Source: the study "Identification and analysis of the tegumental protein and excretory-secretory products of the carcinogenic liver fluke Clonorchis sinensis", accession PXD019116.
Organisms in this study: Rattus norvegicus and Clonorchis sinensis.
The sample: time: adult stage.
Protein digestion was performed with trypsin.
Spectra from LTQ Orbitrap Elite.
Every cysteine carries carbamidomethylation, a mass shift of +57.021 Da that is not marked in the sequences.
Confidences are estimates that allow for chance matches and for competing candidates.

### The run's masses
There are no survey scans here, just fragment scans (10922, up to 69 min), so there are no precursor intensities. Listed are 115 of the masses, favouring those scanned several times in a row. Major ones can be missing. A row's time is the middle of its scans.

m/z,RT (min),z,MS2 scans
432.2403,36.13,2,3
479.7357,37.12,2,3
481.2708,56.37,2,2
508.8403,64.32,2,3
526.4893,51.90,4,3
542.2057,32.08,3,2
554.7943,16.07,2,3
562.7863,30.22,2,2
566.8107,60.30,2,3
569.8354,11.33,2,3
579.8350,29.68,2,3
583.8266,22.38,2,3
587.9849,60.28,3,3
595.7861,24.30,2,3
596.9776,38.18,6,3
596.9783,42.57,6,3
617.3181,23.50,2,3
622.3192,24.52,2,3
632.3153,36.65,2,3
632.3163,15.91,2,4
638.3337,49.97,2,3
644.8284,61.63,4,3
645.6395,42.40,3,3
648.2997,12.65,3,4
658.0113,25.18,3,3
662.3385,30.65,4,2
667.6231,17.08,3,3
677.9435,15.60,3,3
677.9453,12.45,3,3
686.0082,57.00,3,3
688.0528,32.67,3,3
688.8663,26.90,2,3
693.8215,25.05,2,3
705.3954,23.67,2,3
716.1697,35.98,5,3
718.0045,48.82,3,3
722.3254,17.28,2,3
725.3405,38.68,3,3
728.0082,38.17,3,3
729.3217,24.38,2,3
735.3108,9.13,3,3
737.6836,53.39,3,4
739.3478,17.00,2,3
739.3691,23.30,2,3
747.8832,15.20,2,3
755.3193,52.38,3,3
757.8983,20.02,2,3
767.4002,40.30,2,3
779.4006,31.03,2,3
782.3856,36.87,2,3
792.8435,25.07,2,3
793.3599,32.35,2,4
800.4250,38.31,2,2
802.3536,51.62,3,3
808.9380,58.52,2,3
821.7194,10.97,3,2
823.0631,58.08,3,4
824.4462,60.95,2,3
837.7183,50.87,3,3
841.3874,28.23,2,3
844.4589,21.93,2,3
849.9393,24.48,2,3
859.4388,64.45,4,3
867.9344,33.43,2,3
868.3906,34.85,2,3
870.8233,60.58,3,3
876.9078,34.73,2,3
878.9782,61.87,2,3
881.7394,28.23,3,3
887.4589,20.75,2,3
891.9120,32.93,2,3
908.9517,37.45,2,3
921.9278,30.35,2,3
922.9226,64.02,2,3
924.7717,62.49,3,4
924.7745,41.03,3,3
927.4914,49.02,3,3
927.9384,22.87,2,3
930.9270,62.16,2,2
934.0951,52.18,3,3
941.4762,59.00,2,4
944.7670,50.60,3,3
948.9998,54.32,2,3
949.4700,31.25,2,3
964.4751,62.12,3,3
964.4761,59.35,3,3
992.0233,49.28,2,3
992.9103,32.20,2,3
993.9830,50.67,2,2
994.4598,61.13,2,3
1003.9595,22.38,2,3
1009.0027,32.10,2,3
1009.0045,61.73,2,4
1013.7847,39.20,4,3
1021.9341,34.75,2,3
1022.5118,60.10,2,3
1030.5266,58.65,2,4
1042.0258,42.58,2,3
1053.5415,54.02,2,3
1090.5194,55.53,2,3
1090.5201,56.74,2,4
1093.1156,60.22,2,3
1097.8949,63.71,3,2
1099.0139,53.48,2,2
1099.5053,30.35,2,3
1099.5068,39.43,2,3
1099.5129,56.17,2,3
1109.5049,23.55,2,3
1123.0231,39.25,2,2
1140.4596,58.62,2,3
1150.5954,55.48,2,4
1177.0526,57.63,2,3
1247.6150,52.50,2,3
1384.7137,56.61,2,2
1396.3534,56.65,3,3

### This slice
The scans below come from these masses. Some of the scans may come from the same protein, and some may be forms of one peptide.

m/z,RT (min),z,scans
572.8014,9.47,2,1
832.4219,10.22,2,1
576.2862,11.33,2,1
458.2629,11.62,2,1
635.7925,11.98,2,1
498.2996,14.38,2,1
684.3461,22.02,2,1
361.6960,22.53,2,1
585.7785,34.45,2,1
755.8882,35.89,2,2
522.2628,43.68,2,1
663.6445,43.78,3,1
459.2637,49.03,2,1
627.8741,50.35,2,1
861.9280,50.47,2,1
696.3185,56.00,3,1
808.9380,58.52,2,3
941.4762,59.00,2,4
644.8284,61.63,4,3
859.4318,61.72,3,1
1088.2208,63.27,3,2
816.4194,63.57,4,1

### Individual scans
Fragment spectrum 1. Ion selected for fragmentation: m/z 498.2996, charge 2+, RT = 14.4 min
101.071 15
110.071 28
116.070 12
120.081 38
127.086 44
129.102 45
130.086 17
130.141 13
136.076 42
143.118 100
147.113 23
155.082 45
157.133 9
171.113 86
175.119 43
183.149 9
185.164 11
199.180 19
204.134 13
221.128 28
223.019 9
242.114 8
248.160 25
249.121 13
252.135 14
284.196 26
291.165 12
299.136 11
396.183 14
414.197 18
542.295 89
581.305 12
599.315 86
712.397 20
Assignments:
* 147.113 = y1
* 204.134 = y2
* 291.165 = y3
* 542.295 = y6
* 599.315 = y7
* 712.397 = y8
* 171.113 = b2
* 284.196 = b3
* 129.102 = y1-H2O
* 130.086 = y1-NH3
* 581.305 = y7-H2O
* 143.118 = a2
* 127.086 = GP-CO internal
* 155.082 = GP internal
* 242.114 = PGS internal
* 252.135 = GPP internal
* 299.136 = PGSG internal
Likeliest peptide: AVILGPPGSGK
Posterior probability: 95%

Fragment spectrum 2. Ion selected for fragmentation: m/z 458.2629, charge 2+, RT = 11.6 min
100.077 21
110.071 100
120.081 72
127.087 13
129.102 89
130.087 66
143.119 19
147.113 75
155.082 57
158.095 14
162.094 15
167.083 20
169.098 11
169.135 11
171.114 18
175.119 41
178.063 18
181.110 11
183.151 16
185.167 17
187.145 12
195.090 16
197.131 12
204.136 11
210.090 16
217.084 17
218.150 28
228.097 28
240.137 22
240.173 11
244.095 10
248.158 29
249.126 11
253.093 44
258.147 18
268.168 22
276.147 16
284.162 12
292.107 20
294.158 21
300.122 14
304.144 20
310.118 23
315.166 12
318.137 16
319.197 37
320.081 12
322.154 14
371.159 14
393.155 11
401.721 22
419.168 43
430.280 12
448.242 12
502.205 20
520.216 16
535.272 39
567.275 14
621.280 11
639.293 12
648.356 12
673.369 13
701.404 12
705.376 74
Assignments:
* 147.113 = y1
* 218.150 = y2
* 319.197 = y3
* 448.242 = y4
* 535.272 = y5
* 648.356 = y6
* 705.376 = y7
* 401.721 = y8 2+
* 268.168 = b3
* 129.102 = y1-H2O
* 130.087 = y1-NH3
* 183.151 = a2
* 240.173 = a3
* 240.137 = GIS-H2O internal
* 258.147 = GIS internal
Likeliest peptide: LPGISETAK
Posterior probability: 99%

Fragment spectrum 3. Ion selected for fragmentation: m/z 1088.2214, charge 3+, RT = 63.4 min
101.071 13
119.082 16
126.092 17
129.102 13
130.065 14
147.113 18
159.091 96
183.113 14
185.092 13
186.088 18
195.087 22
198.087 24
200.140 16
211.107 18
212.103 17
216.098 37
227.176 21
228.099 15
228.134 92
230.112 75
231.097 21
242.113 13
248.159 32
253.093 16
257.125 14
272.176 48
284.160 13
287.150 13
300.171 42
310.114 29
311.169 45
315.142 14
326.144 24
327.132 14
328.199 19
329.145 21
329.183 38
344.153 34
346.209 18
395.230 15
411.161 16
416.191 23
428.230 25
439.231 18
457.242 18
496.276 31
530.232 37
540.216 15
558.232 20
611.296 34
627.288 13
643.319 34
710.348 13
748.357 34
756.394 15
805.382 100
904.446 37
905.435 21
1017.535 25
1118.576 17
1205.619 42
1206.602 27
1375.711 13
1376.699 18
Assignments:
* 147.113 = y1
* 248.159 = y2
* 395.230 = y3
* 496.276 = y4
* 611.296 = y5
* 748.357 = y6
* 805.382 = y7
* 904.446 = y8
* 1017.535 = y9
* 1118.576 = y10
* 1205.619 = y11
* 1375.711 = y12
* 228.134 = b2
* 329.183 = b3
* 457.242 = b4
* 643.319 = b5
* 756.394 = b6
* 129.102 = y1-H2O
* 211.107 = b2-NH3
* 311.169 = b3-H2O
* 439.231 = b4-H2O
* 200.140 = a2
* 186.088 = AN internal
* 195.087 = GH internal
* 198.087 = NT-H2O internal
* 212.103 = TQ-H2O internal
* 216.098 = NT internal
* 227.176 = LL internal
* 230.112 = TQ internal
* 231.097 = TE internal
* 253.093 = HD internal
* 257.125 = ANA internal
* 272.176 = WL-CO internal
* 287.150 = QW-CO internal
* 300.171 = WL internal
* 310.114 = GHD internal
* 315.142 = QW internal
* 326.144 = NTQ-H2O internal
* 344.153 = NTQ internal
* 411.161 = GHDT internal
* 416.191 = TQW internal
* 428.230 = QWL internal
* 530.232 = NTQW internal
* 101.071 = imm Q
* 126.092 = imm K(ac)-NH3
* 159.091 = imm W
Likeliest peptide: INTQWLLTSGTTEANAWK(+42.01)STLVGHDTFTK
Posterior probability: 99%

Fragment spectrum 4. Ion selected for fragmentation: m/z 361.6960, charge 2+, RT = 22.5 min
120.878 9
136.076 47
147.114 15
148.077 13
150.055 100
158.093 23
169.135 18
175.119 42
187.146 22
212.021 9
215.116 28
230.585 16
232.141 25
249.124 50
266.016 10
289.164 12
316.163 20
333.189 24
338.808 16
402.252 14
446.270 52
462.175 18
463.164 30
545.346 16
Assignments: -
Likeliest peptide: unassigned

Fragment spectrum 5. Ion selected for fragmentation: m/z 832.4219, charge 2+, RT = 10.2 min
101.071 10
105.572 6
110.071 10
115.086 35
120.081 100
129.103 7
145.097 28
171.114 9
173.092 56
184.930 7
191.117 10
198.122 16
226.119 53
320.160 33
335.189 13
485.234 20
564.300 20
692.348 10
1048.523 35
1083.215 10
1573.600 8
Assignments:
* 335.189 = y3
* 564.300 = y5
* 692.348 = y6
* 1048.523 = y10
* 173.092 = b2
* 320.160 = b3
* 129.103 = y1-H2O
* 145.097 = a2
* 198.122 = PQ-CO internal
* 226.119 = PQ internal
* 485.234 = PTSAQ internal
* 101.071 = imm Q
* 120.081 = imm F
Likeliest peptide: TAFAPQPTSAQTQTSK
Posterior probability: 90%

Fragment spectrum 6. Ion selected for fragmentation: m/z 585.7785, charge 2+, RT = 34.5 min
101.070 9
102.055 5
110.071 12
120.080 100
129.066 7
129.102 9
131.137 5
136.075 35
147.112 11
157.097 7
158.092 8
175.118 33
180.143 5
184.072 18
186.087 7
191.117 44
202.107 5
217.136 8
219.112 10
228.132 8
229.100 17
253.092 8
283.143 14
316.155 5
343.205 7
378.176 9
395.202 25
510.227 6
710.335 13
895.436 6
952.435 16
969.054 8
Assignments:
* 175.118 = y1
* 395.202 = y3
* 510.227 = y4
* 952.435 = y9
* 219.112 = b2
* 158.092 = y1-NH3
* 378.176 = y3-NH3
* 191.117 = a2
* 186.087 = GQ internal
* 101.070 = imm Q
* 120.080 = imm F
* 136.075 = imm Y
Likeliest peptide: AFGGQSIDYGR
Posterior probability: 99%

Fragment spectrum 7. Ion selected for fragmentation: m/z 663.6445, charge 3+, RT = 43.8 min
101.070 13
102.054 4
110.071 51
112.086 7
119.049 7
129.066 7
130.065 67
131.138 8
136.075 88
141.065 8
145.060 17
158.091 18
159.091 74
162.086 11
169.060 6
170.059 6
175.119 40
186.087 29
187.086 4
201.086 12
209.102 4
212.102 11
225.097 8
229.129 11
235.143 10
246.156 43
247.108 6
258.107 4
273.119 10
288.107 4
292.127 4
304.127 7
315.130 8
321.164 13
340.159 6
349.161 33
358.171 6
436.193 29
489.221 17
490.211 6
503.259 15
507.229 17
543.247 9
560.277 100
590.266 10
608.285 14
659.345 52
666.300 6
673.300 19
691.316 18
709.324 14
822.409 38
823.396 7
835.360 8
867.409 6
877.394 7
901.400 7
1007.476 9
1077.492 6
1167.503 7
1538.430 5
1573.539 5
Assignments: -
Likeliest peptide: unidentified

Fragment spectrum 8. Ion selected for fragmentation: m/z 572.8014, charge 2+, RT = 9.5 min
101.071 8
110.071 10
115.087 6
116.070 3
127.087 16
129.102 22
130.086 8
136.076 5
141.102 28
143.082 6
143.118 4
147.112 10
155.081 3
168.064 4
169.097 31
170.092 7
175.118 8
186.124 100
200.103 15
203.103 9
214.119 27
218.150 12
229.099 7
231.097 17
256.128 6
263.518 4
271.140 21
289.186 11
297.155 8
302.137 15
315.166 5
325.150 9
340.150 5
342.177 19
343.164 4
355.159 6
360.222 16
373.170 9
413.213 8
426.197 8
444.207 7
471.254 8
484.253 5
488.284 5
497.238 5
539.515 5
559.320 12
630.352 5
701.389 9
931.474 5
Assignments:
* 147.112 = y1
* 218.150 = y2
* 289.186 = y3
* 360.222 = y4
* 488.284 = y5
* 559.320 = y6
* 630.352 = y7
* 701.389 = y8
* 931.474 = y10
* 214.119 = b2
* 315.166 = b3
* 444.207 = b4
* 129.102 = y1-H2O
* 130.086 = y1-NH3
* 471.254 = y5-NH3
* 297.155 = b3-H2O
* 426.197 = b4-H2O
* 497.238 = b5-H2O
* 186.124 = a2
* 115.087 = AA-CO internal
* 143.082 = AA internal
* 200.103 = AQ internal
* 203.103 = TE-CO internal
* 231.097 = TE internal
* 271.140 = AAQ internal
* 342.177 = AAAQ internal
* 373.170 = TEAA internal
* 101.071 = imm Q
Likeliest peptide: NVTEAAAQAAAK
Posterior probability: 99%

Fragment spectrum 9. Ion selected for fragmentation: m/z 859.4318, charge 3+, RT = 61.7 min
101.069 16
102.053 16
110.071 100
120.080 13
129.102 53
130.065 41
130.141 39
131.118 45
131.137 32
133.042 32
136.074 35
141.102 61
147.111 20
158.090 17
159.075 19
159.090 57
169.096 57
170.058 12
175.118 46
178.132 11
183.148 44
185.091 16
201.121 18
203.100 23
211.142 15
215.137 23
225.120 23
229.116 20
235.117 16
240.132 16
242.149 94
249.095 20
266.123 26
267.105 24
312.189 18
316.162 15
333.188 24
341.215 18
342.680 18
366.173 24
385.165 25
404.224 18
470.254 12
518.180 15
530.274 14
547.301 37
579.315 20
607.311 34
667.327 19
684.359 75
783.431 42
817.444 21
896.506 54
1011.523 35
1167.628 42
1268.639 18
Assignments:
* 175.118 = y1
* 547.301 = y4
* 684.359 = y5
* 342.680 = y5 2+
* 783.431 = y6
* 896.506 = y7
* 1011.523 = y8
* 1167.628 = y10
* 242.149 = b2
* 341.215 = b3
* 470.254 = b4
* 607.311 = b5
* 817.444 = b7
* 158.090 = y1-NH3
* 530.274 = y4-NH3
* 667.327 = y5-NH3
* 225.120 = b2-NH3
* 159.075 = TG internal
* 183.148 = PI-CO internal
* 185.091 = TT-H2O internal
* 201.121 = VE-CO internal
* 203.100 = TT internal
* 211.142 = PI internal
* 215.137 = IT internal
* 229.116 = VE internal
* 235.117 = HP internal
* 249.095 = EH-H2O internal
* 266.123 = HQ internal
* 267.105 = EH internal
* 312.189 = PIT internal
* 366.173 = VEH internal
* 101.069 = imm Q
* 102.053 = imm E
* 110.071 = imm H
* 133.042 = imm C(cam)
Likeliest peptide: LQVEHPITECTTGVDIVHQMLR
Posterior probability: 99%

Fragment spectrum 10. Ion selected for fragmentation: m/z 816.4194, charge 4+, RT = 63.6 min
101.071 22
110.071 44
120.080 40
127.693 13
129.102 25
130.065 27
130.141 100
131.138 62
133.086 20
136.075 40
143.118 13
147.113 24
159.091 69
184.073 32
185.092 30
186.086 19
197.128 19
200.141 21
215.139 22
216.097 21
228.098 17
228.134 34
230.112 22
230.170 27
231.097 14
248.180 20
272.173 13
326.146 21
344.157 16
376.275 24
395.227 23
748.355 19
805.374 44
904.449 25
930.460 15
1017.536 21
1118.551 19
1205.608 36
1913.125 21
The same neutral mass as scan 3, at another charge and at about the same time. Recurring here: that scan's b2, y1, y3, y6, y7, y8, y9 and y11.
Assignments:
* 147.113 = y1
* 395.227 = y3
* 748.355 = y6
* 805.374 = y7
* 904.449 = y8
* 1017.536 = y9
* 1205.608 = y11
* 228.134 = b2
* 129.102 = y1-H2O
* 200.141 = a2
* 326.146 = NTQ-H2O internal
* 344.157 = NTQ internal
* 101.071 = imm Q
* 110.071 = imm H
* 120.080 = imm F
* 143.118 = imm K(ac)
* 159.091 = imm W
Likeliest peptide: INTQWLLTSGTTEANAWK(+42.01)STLVGHDTFTK
Posterior probability: 90%

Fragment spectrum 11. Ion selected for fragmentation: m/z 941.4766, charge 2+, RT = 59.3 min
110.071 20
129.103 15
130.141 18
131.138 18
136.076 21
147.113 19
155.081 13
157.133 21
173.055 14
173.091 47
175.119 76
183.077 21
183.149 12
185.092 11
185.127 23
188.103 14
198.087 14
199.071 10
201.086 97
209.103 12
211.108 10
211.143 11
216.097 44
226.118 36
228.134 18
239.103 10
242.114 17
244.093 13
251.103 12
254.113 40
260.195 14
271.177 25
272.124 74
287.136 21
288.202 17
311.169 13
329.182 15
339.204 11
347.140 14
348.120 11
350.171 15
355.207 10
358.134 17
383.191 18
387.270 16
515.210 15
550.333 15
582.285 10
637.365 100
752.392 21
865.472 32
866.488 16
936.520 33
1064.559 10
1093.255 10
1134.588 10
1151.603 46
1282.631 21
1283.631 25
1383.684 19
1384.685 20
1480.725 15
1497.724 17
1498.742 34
Assignments:
* 175.119 = y1
* 288.202 = y2
* 387.270 = y3
* 550.333 = y4
* 637.365 = y5
* 752.392 = y6
* 865.472 = y7
* 936.520 = y8
* 216.097 = b2
* 287.136 = b3
* 271.177 = y2-NH3
* 198.087 = b2-H2O
* 199.071 = b2-NH3
* 383.191 = b4-NH3
* 188.103 = a2
* 348.120 = DTM internal
* 350.171 = SYV internal
* 136.076 = imm Y
Likeliest peptide: QSALDTMAQALDSYVIR
Posterior probability: 99%

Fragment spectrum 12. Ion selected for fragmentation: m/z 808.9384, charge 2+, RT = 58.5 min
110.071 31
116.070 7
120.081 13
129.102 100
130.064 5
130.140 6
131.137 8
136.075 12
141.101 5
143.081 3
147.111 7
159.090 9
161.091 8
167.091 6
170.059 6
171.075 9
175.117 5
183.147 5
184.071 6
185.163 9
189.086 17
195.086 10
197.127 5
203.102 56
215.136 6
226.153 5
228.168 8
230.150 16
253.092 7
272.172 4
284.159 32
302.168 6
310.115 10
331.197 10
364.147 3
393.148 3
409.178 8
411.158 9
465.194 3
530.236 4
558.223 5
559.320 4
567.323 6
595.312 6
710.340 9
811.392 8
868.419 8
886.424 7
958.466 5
Assignments:
* 203.102 = y2
* 331.197 = y3
* 189.086 = b2
* 302.168 = b3
* 595.312 = b6
* 710.340 = b7
* 811.392 = b8
* 958.466 = b9
* 171.075 = b2-H2O
* 284.159 = b3-H2O
* 161.091 = a2
* 567.323 = a6
* 310.115 = GHD internal
* 364.147 = DTF internal
* 409.178 = VGHD internal
* 411.158 = GHDT internal
* 465.194 = DTFT internal
* 110.071 = imm H
* 120.081 = imm F
Likeliest peptide: STLVGHDTFTKVKPS
Posterior probability: 99%

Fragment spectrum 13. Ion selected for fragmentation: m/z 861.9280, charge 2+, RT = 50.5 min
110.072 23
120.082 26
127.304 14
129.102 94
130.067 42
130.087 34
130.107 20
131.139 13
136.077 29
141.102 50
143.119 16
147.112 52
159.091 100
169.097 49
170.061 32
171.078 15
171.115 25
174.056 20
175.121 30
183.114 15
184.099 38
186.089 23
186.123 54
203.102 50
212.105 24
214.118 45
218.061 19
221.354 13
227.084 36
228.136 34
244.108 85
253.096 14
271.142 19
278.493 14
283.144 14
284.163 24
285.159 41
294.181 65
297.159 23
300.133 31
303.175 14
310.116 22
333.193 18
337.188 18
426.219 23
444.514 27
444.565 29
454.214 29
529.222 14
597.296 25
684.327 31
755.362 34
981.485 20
Assignments: -
Likeliest peptide: no confident match

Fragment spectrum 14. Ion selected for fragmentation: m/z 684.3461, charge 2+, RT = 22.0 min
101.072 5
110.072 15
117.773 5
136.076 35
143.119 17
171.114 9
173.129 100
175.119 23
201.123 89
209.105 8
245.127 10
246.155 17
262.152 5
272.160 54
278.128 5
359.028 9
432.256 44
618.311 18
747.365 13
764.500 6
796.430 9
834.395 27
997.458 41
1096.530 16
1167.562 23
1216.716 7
Assignments:
* 175.119 = y1
* 262.152 = y2
* 432.256 = y4
* 747.365 = y7
* 834.395 = y8
* 997.458 = y9
* 1096.530 = y10
* 1167.562 = y11
* 201.123 = b2
* 272.160 = b3
* 245.127 = y2-NH3
* 173.129 = a2
* 143.119 = VA-CO internal
* 171.114 = VA internal
* 136.076 = imm Y
Likeliest peptide: TVAVYSEADAVSR
Posterior probability: 99%

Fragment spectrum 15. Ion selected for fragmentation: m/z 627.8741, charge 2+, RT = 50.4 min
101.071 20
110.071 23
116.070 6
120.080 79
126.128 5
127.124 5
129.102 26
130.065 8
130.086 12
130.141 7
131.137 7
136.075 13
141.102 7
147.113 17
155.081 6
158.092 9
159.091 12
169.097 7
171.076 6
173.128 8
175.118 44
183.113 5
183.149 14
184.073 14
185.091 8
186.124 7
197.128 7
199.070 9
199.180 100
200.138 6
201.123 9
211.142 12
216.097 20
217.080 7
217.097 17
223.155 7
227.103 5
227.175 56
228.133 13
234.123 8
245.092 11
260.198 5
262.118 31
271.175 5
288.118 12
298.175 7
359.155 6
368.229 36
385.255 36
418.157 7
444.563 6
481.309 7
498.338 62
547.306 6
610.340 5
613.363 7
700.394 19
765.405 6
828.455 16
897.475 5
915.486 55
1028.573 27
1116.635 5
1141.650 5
Assignments:
* 175.118 = y1
* 385.255 = y3
* 498.338 = y4
* 613.363 = y5
* 700.394 = y6
* 828.455 = y7
* 915.486 = y8
* 1028.573 = y9
* 1141.650 = y10
* 227.175 = b2
* 158.092 = y1-NH3
* 271.175 = y2-NH3
* 368.229 = y3-NH3
* 481.309 = y4-NH3
* 897.475 = y8-H2O
* 199.180 = a2
* 173.128 = LS-CO internal
* 183.113 = LS-H2O internal
* 183.149 = IP-CO internal
* 201.123 = LS internal
* 211.142 = IP internal
* 216.097 = SQ internal
* 418.157 = SQSD internal
* 101.071 = imm Q
Likeliest peptide: LLLSQSDIPIR
Posterior probability: 99%

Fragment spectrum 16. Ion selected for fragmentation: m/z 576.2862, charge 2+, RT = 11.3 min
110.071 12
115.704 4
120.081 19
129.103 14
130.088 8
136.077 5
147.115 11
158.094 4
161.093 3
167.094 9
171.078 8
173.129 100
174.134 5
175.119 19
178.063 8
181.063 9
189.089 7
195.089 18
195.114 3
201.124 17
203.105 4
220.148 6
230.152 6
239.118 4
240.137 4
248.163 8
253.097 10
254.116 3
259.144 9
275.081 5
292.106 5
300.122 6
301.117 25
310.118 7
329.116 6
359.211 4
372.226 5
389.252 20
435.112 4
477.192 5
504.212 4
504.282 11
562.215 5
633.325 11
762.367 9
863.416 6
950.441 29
Assignments:
* 175.119 = y1
* 389.252 = y3
* 504.282 = y4
* 633.325 = y5
* 762.367 = y6
* 863.416 = y7
* 950.441 = y8
* 201.124 = b2
* 158.094 = y1-NH3
* 259.144 = y2-NH3
* 372.226 = y3-NH3
* 173.129 = a2
* 161.093 = ST-CO internal
* 171.078 = ST-H2O internal
* 189.089 = ST internal
* 174.134 = a2 M+1
Likeliest peptide: SISTEEDLTR as its M+1 isotope
Posterior probability: 99%

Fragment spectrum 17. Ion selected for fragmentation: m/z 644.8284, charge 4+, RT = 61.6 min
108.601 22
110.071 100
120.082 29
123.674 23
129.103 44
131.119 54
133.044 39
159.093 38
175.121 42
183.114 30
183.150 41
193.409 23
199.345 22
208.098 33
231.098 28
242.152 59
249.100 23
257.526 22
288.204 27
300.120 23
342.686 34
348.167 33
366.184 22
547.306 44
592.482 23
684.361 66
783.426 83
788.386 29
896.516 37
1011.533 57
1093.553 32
Same neutral mass as scan 9, in a different charge state and at about the same time. The peaks in common include scan 9's b2, y1, y4, y5, y5 2+, y6, y7 and y8.
Assignments:
* 175.121 = y1
* 288.204 = y2
* 547.306 = y4
* 684.361 = y5
* 342.686 = y5 2+
* 783.426 = y6
* 896.516 = y7
* 1011.533 = y8
* 242.152 = b2
* 231.098 = TE internal
* 110.071 = imm H
* 133.044 = imm C(cam)
Likeliest peptide: LQVEHPITECTTGVDIVHQMLR
Posterior probability: 90%

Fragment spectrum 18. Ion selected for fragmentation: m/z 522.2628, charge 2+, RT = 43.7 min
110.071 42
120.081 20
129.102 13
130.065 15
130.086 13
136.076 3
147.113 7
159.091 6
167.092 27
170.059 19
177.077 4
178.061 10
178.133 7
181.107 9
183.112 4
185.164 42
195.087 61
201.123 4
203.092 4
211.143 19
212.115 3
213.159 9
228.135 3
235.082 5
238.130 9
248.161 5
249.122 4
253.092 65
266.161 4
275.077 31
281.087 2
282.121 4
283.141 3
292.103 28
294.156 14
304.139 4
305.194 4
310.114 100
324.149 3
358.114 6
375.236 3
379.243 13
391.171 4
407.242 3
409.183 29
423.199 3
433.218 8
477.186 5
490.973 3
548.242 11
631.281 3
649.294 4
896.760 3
Assignments: -
Likeliest peptide: unassigned

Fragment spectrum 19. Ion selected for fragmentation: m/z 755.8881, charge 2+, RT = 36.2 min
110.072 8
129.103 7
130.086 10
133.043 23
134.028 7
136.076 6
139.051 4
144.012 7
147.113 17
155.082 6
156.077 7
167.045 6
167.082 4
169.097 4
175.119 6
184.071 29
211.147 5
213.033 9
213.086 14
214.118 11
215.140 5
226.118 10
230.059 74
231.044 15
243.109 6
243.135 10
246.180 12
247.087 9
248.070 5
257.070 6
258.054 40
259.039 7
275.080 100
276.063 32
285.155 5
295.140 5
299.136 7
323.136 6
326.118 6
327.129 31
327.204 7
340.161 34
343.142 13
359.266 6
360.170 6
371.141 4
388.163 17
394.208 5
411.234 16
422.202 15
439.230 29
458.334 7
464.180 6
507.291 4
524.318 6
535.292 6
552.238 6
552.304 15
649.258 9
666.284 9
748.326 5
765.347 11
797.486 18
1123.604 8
Assignments:
* 147.113 = y1
* 246.180 = y2
* 359.266 = y3
* 458.334 = y4
* 797.486 = y8
* 1123.604 = y11
* 275.080 = b2
* 388.163 = b3
* 129.103 = y1-H2O
* 130.086 = y1-NH3
* 257.070 = b2-H2O
* 258.054 = b2-NH3
* 371.141 = b3-NH3
* 133.043 = a1
* 247.087 = a2
* 360.170 = a3
* 226.118 = PGA internal
* 243.109 = GAN internal
* 285.155 = ANV internal
* 327.129 = PDN internal
* 327.204 = NVL internal
* 340.161 = NPGA internal
* 439.230 = PGANV internal
* 552.238 = PDNPGA internal
Likeliest peptide: CNLPDNPGANVLVK
Posterior probability: 99%

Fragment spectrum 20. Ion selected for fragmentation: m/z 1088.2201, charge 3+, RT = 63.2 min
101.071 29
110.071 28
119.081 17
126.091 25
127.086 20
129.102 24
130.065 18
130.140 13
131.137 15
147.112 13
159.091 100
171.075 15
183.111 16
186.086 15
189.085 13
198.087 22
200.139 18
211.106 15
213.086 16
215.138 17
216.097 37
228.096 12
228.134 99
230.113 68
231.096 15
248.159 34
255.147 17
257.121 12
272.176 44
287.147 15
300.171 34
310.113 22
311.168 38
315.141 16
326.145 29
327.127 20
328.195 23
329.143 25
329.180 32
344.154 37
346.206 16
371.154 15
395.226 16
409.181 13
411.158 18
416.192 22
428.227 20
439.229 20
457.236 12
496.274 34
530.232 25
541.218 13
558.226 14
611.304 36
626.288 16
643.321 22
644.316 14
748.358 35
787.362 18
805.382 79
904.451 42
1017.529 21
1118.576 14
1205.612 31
The same precursor as scan 3 and at about the same time. Recurring here: scan 3's y4, y5, y6, y7, y8, y9, y10 and y11.
Assignments:
* 147.112 = y1
* 248.159 = y2
* 395.226 = y3
* 496.274 = y4
* 611.304 = y5
* 748.358 = y6
* 805.382 = y7
* 904.451 = y8
* 1017.529 = y9
* 1118.576 = y10
* 1205.612 = y11
* 228.134 = b2
* 329.180 = b3
* 457.236 = b4
* 643.321 = b5
* 129.102 = y1-H2O
* 787.362 = y7-H2O
* 211.106 = b2-NH3
* 311.168 = b3-H2O
* 439.229 = b4-H2O
* 626.288 = b5-NH3
* 200.139 = a2
* 171.075 = TS-H2O internal
* 186.086 = AN internal
* 189.085 = TS internal
* 198.087 = NT-H2O internal
* 213.086 = TE-H2O internal
* 215.138 = LT internal
* 216.097 = NT internal
* 230.113 = TQ internal
* 231.096 = TE internal
* 257.121 = ANA internal
* 272.176 = WL-CO internal
* 287.147 = QW-CO internal
* 300.171 = WL internal
* 310.113 = GHD internal
* 315.141 = QW internal
* 326.145 = NTQ-H2O internal
* 344.154 = NTQ internal
* 409.181 = VGHD internal
* 411.158 = GHDT internal
* 416.192 = TQW internal
* 428.227 = QWL internal
* 530.232 = NTQW internal
* 101.071 = imm Q
* 110.071 = imm H
* 126.091 = imm K(ac)-NH3
* 159.091 = imm W
Likeliest peptide: INTQWLLTSGTTEANAWK(+42.01)STLVGHDTFTK
Posterior probability: 99%

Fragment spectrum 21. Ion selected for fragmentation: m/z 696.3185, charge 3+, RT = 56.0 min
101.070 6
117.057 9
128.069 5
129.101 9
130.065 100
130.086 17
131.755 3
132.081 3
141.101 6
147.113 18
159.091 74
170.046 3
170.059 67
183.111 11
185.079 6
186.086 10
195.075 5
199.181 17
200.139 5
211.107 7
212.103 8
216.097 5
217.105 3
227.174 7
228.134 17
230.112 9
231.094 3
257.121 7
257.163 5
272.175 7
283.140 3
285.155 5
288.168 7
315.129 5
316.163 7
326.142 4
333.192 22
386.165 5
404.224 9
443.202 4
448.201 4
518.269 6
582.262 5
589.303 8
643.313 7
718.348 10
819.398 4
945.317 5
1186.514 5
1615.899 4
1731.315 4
Assignments: -
Likeliest peptide: no reliable match

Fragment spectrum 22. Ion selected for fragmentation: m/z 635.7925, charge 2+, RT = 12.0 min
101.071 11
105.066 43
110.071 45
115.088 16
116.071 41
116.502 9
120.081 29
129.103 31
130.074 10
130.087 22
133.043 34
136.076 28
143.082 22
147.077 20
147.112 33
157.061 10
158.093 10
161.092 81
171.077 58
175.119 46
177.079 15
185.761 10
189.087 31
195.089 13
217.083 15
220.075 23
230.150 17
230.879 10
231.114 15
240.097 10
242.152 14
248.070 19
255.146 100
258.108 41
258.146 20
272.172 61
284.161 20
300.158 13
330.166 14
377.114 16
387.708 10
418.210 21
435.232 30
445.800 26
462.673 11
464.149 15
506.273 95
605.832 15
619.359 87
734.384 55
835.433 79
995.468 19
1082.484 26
Assignments:
* 175.119 = y1
* 272.172 = y2
* 435.232 = y3
* 506.273 = y4
* 619.359 = y5
* 734.384 = y6
* 835.433 = y7
* 995.468 = y8
* 1082.484 = y9
* 189.087 = b2
* 158.093 = y1-NH3
* 255.146 = y2-NH3
* 418.210 = y3-NH3
* 171.077 = b2-H2O
* 258.108 = b3-H2O
* 161.092 = a2
* 217.083 = TD internal
* 220.075 = SC-CO internal
* 248.070 = SC internal
* 300.158 = DIA internal
* 330.166 = TDI internal
* 377.114 = CTD internal
* 464.149 = SCTD internal
* 133.043 = imm C(cam)
* 136.076 = imm Y
Likeliest peptide: TSSCTDIAYPR
Posterior probability: 99%

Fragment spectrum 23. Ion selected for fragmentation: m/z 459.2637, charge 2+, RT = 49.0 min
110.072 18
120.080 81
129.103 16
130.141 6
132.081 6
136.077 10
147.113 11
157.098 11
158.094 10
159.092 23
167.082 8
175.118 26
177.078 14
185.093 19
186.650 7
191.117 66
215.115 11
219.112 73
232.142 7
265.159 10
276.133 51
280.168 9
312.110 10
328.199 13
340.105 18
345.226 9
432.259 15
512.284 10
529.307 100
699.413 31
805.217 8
Assignments:
* 175.118 = y1
* 232.142 = y2
* 345.226 = y3
* 432.259 = y4
* 529.307 = y5
* 265.159 = y5 2+
* 699.413 = y7
* 219.112 = b2
* 276.133 = b3
* 158.094 = y1-NH3
* 215.115 = y2-NH3
* 328.199 = y3-NH3
* 512.284 = y5-NH3
* 191.117 = a2
* 157.098 = PS-CO internal
* 167.082 = PS-H2O internal
* 185.093 = PS internal
* 120.080 = imm F
Likeliest peptide: AFGLPSIGR
Posterior probability: 99%

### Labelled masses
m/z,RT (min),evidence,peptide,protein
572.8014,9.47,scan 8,NVTEAAAQAAAK,Propionyl-CoA carboxylase alpha chain (G7YW97)
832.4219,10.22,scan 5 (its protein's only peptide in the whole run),TAFAPQPTSAQTQTSK,Desmoplakin SH3 domain-containing protein (A0A8T1MR32) (rests on one peptide)
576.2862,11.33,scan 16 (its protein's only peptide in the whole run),SISTEEDLTR as its M+1 isotope,Tegument antigen (H2KQG7) (rests on one peptide)
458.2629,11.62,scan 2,LPGISETAK,Succinate dehydrogenase flavoprotein subunit 1 SDH1 (A0A8T1MTS0)
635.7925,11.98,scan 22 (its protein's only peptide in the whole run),TSSCTDIAYPR,Sodium/glucose cotransporter 4 (A0A8T1M823) (rests on one peptide)
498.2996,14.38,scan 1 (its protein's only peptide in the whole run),AVILGPPGSGK,AK3 (rests on one peptide)
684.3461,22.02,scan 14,TVAVYSEADAVSR,Propionyl-CoA carboxylase alpha chain (G7YW97)
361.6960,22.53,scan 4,unlabelled,-
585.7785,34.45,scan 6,AFGGQSIDYGR,Succinate dehydrogenase flavoprotein subunit 1 SDH1 (A0A8T1MTS0)
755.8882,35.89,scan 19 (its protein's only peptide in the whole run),CNLPDNPGANVLVK,Ag17 (A0A6M3VY08) (rests on one peptide)
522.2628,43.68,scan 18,unlabelled,-
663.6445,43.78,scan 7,unlabelled,-
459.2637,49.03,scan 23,AFGLPSIGR,Propionyl-CoA carboxylase alpha chain (G7YW97)
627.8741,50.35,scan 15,LLLSQSDIPIR,Propionyl-CoA carboxylase alpha chain (G7YW97)
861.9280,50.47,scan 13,unlabelled,-
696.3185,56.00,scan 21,unlabelled,-
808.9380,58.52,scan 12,STLVGHDTFTKVKPS,"Streptavidin (P22629) of Streptomyces avidinii, a contaminant"
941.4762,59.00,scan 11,QSALDTMAQALDSYVIR,Propionyl-CoA carboxylase alpha chain (G7YW97)
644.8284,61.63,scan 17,LQVEHPITECTTGVDIVHQMLR,Propionyl-CoA carboxylase alpha chain (G7YW97)
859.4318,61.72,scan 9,LQVEHPITECTTGVDIVHQMLR,Propionyl-CoA carboxylase alpha chain (G7YW97)
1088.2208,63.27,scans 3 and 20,INTQWLLTSGTTEANAWK(+42.01)STLVGHDTFTK,"Streptavidin (P22629) of Streptomyces avidinii, a contaminant"
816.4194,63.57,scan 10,INTQWLLTSGTTEANAWK(+42.01)STLVGHDTFTK,"Streptavidin (P22629) of Streptomyces avidinii, a contaminant"

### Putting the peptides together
- Scans 2 and 6: 2 peptides of Succinate dehydrogenase flavoprotein subunit 1 SDH1 (CSKR_112810, A0A8T1MTS0). These scans cover residues 156-166 and 364-372 of its 651 residues.
- Scans 3, 10, 12 and 20: 2 peptides of Streptavidin (P22629, Streptomyces avidinii), a common contaminant. These scans cover residues 128-160 of its 183 residues.
- Scans 8, 9, 11, 14, 15, 17 and 23: 6 peptides of Propionyl-CoA carboxylase alpha chain (CLF_112356, G7YW97). These scans cover residues 90-102, 355-376, 383-393, 409-417, 461-477 and 594-605 of its 764 residues.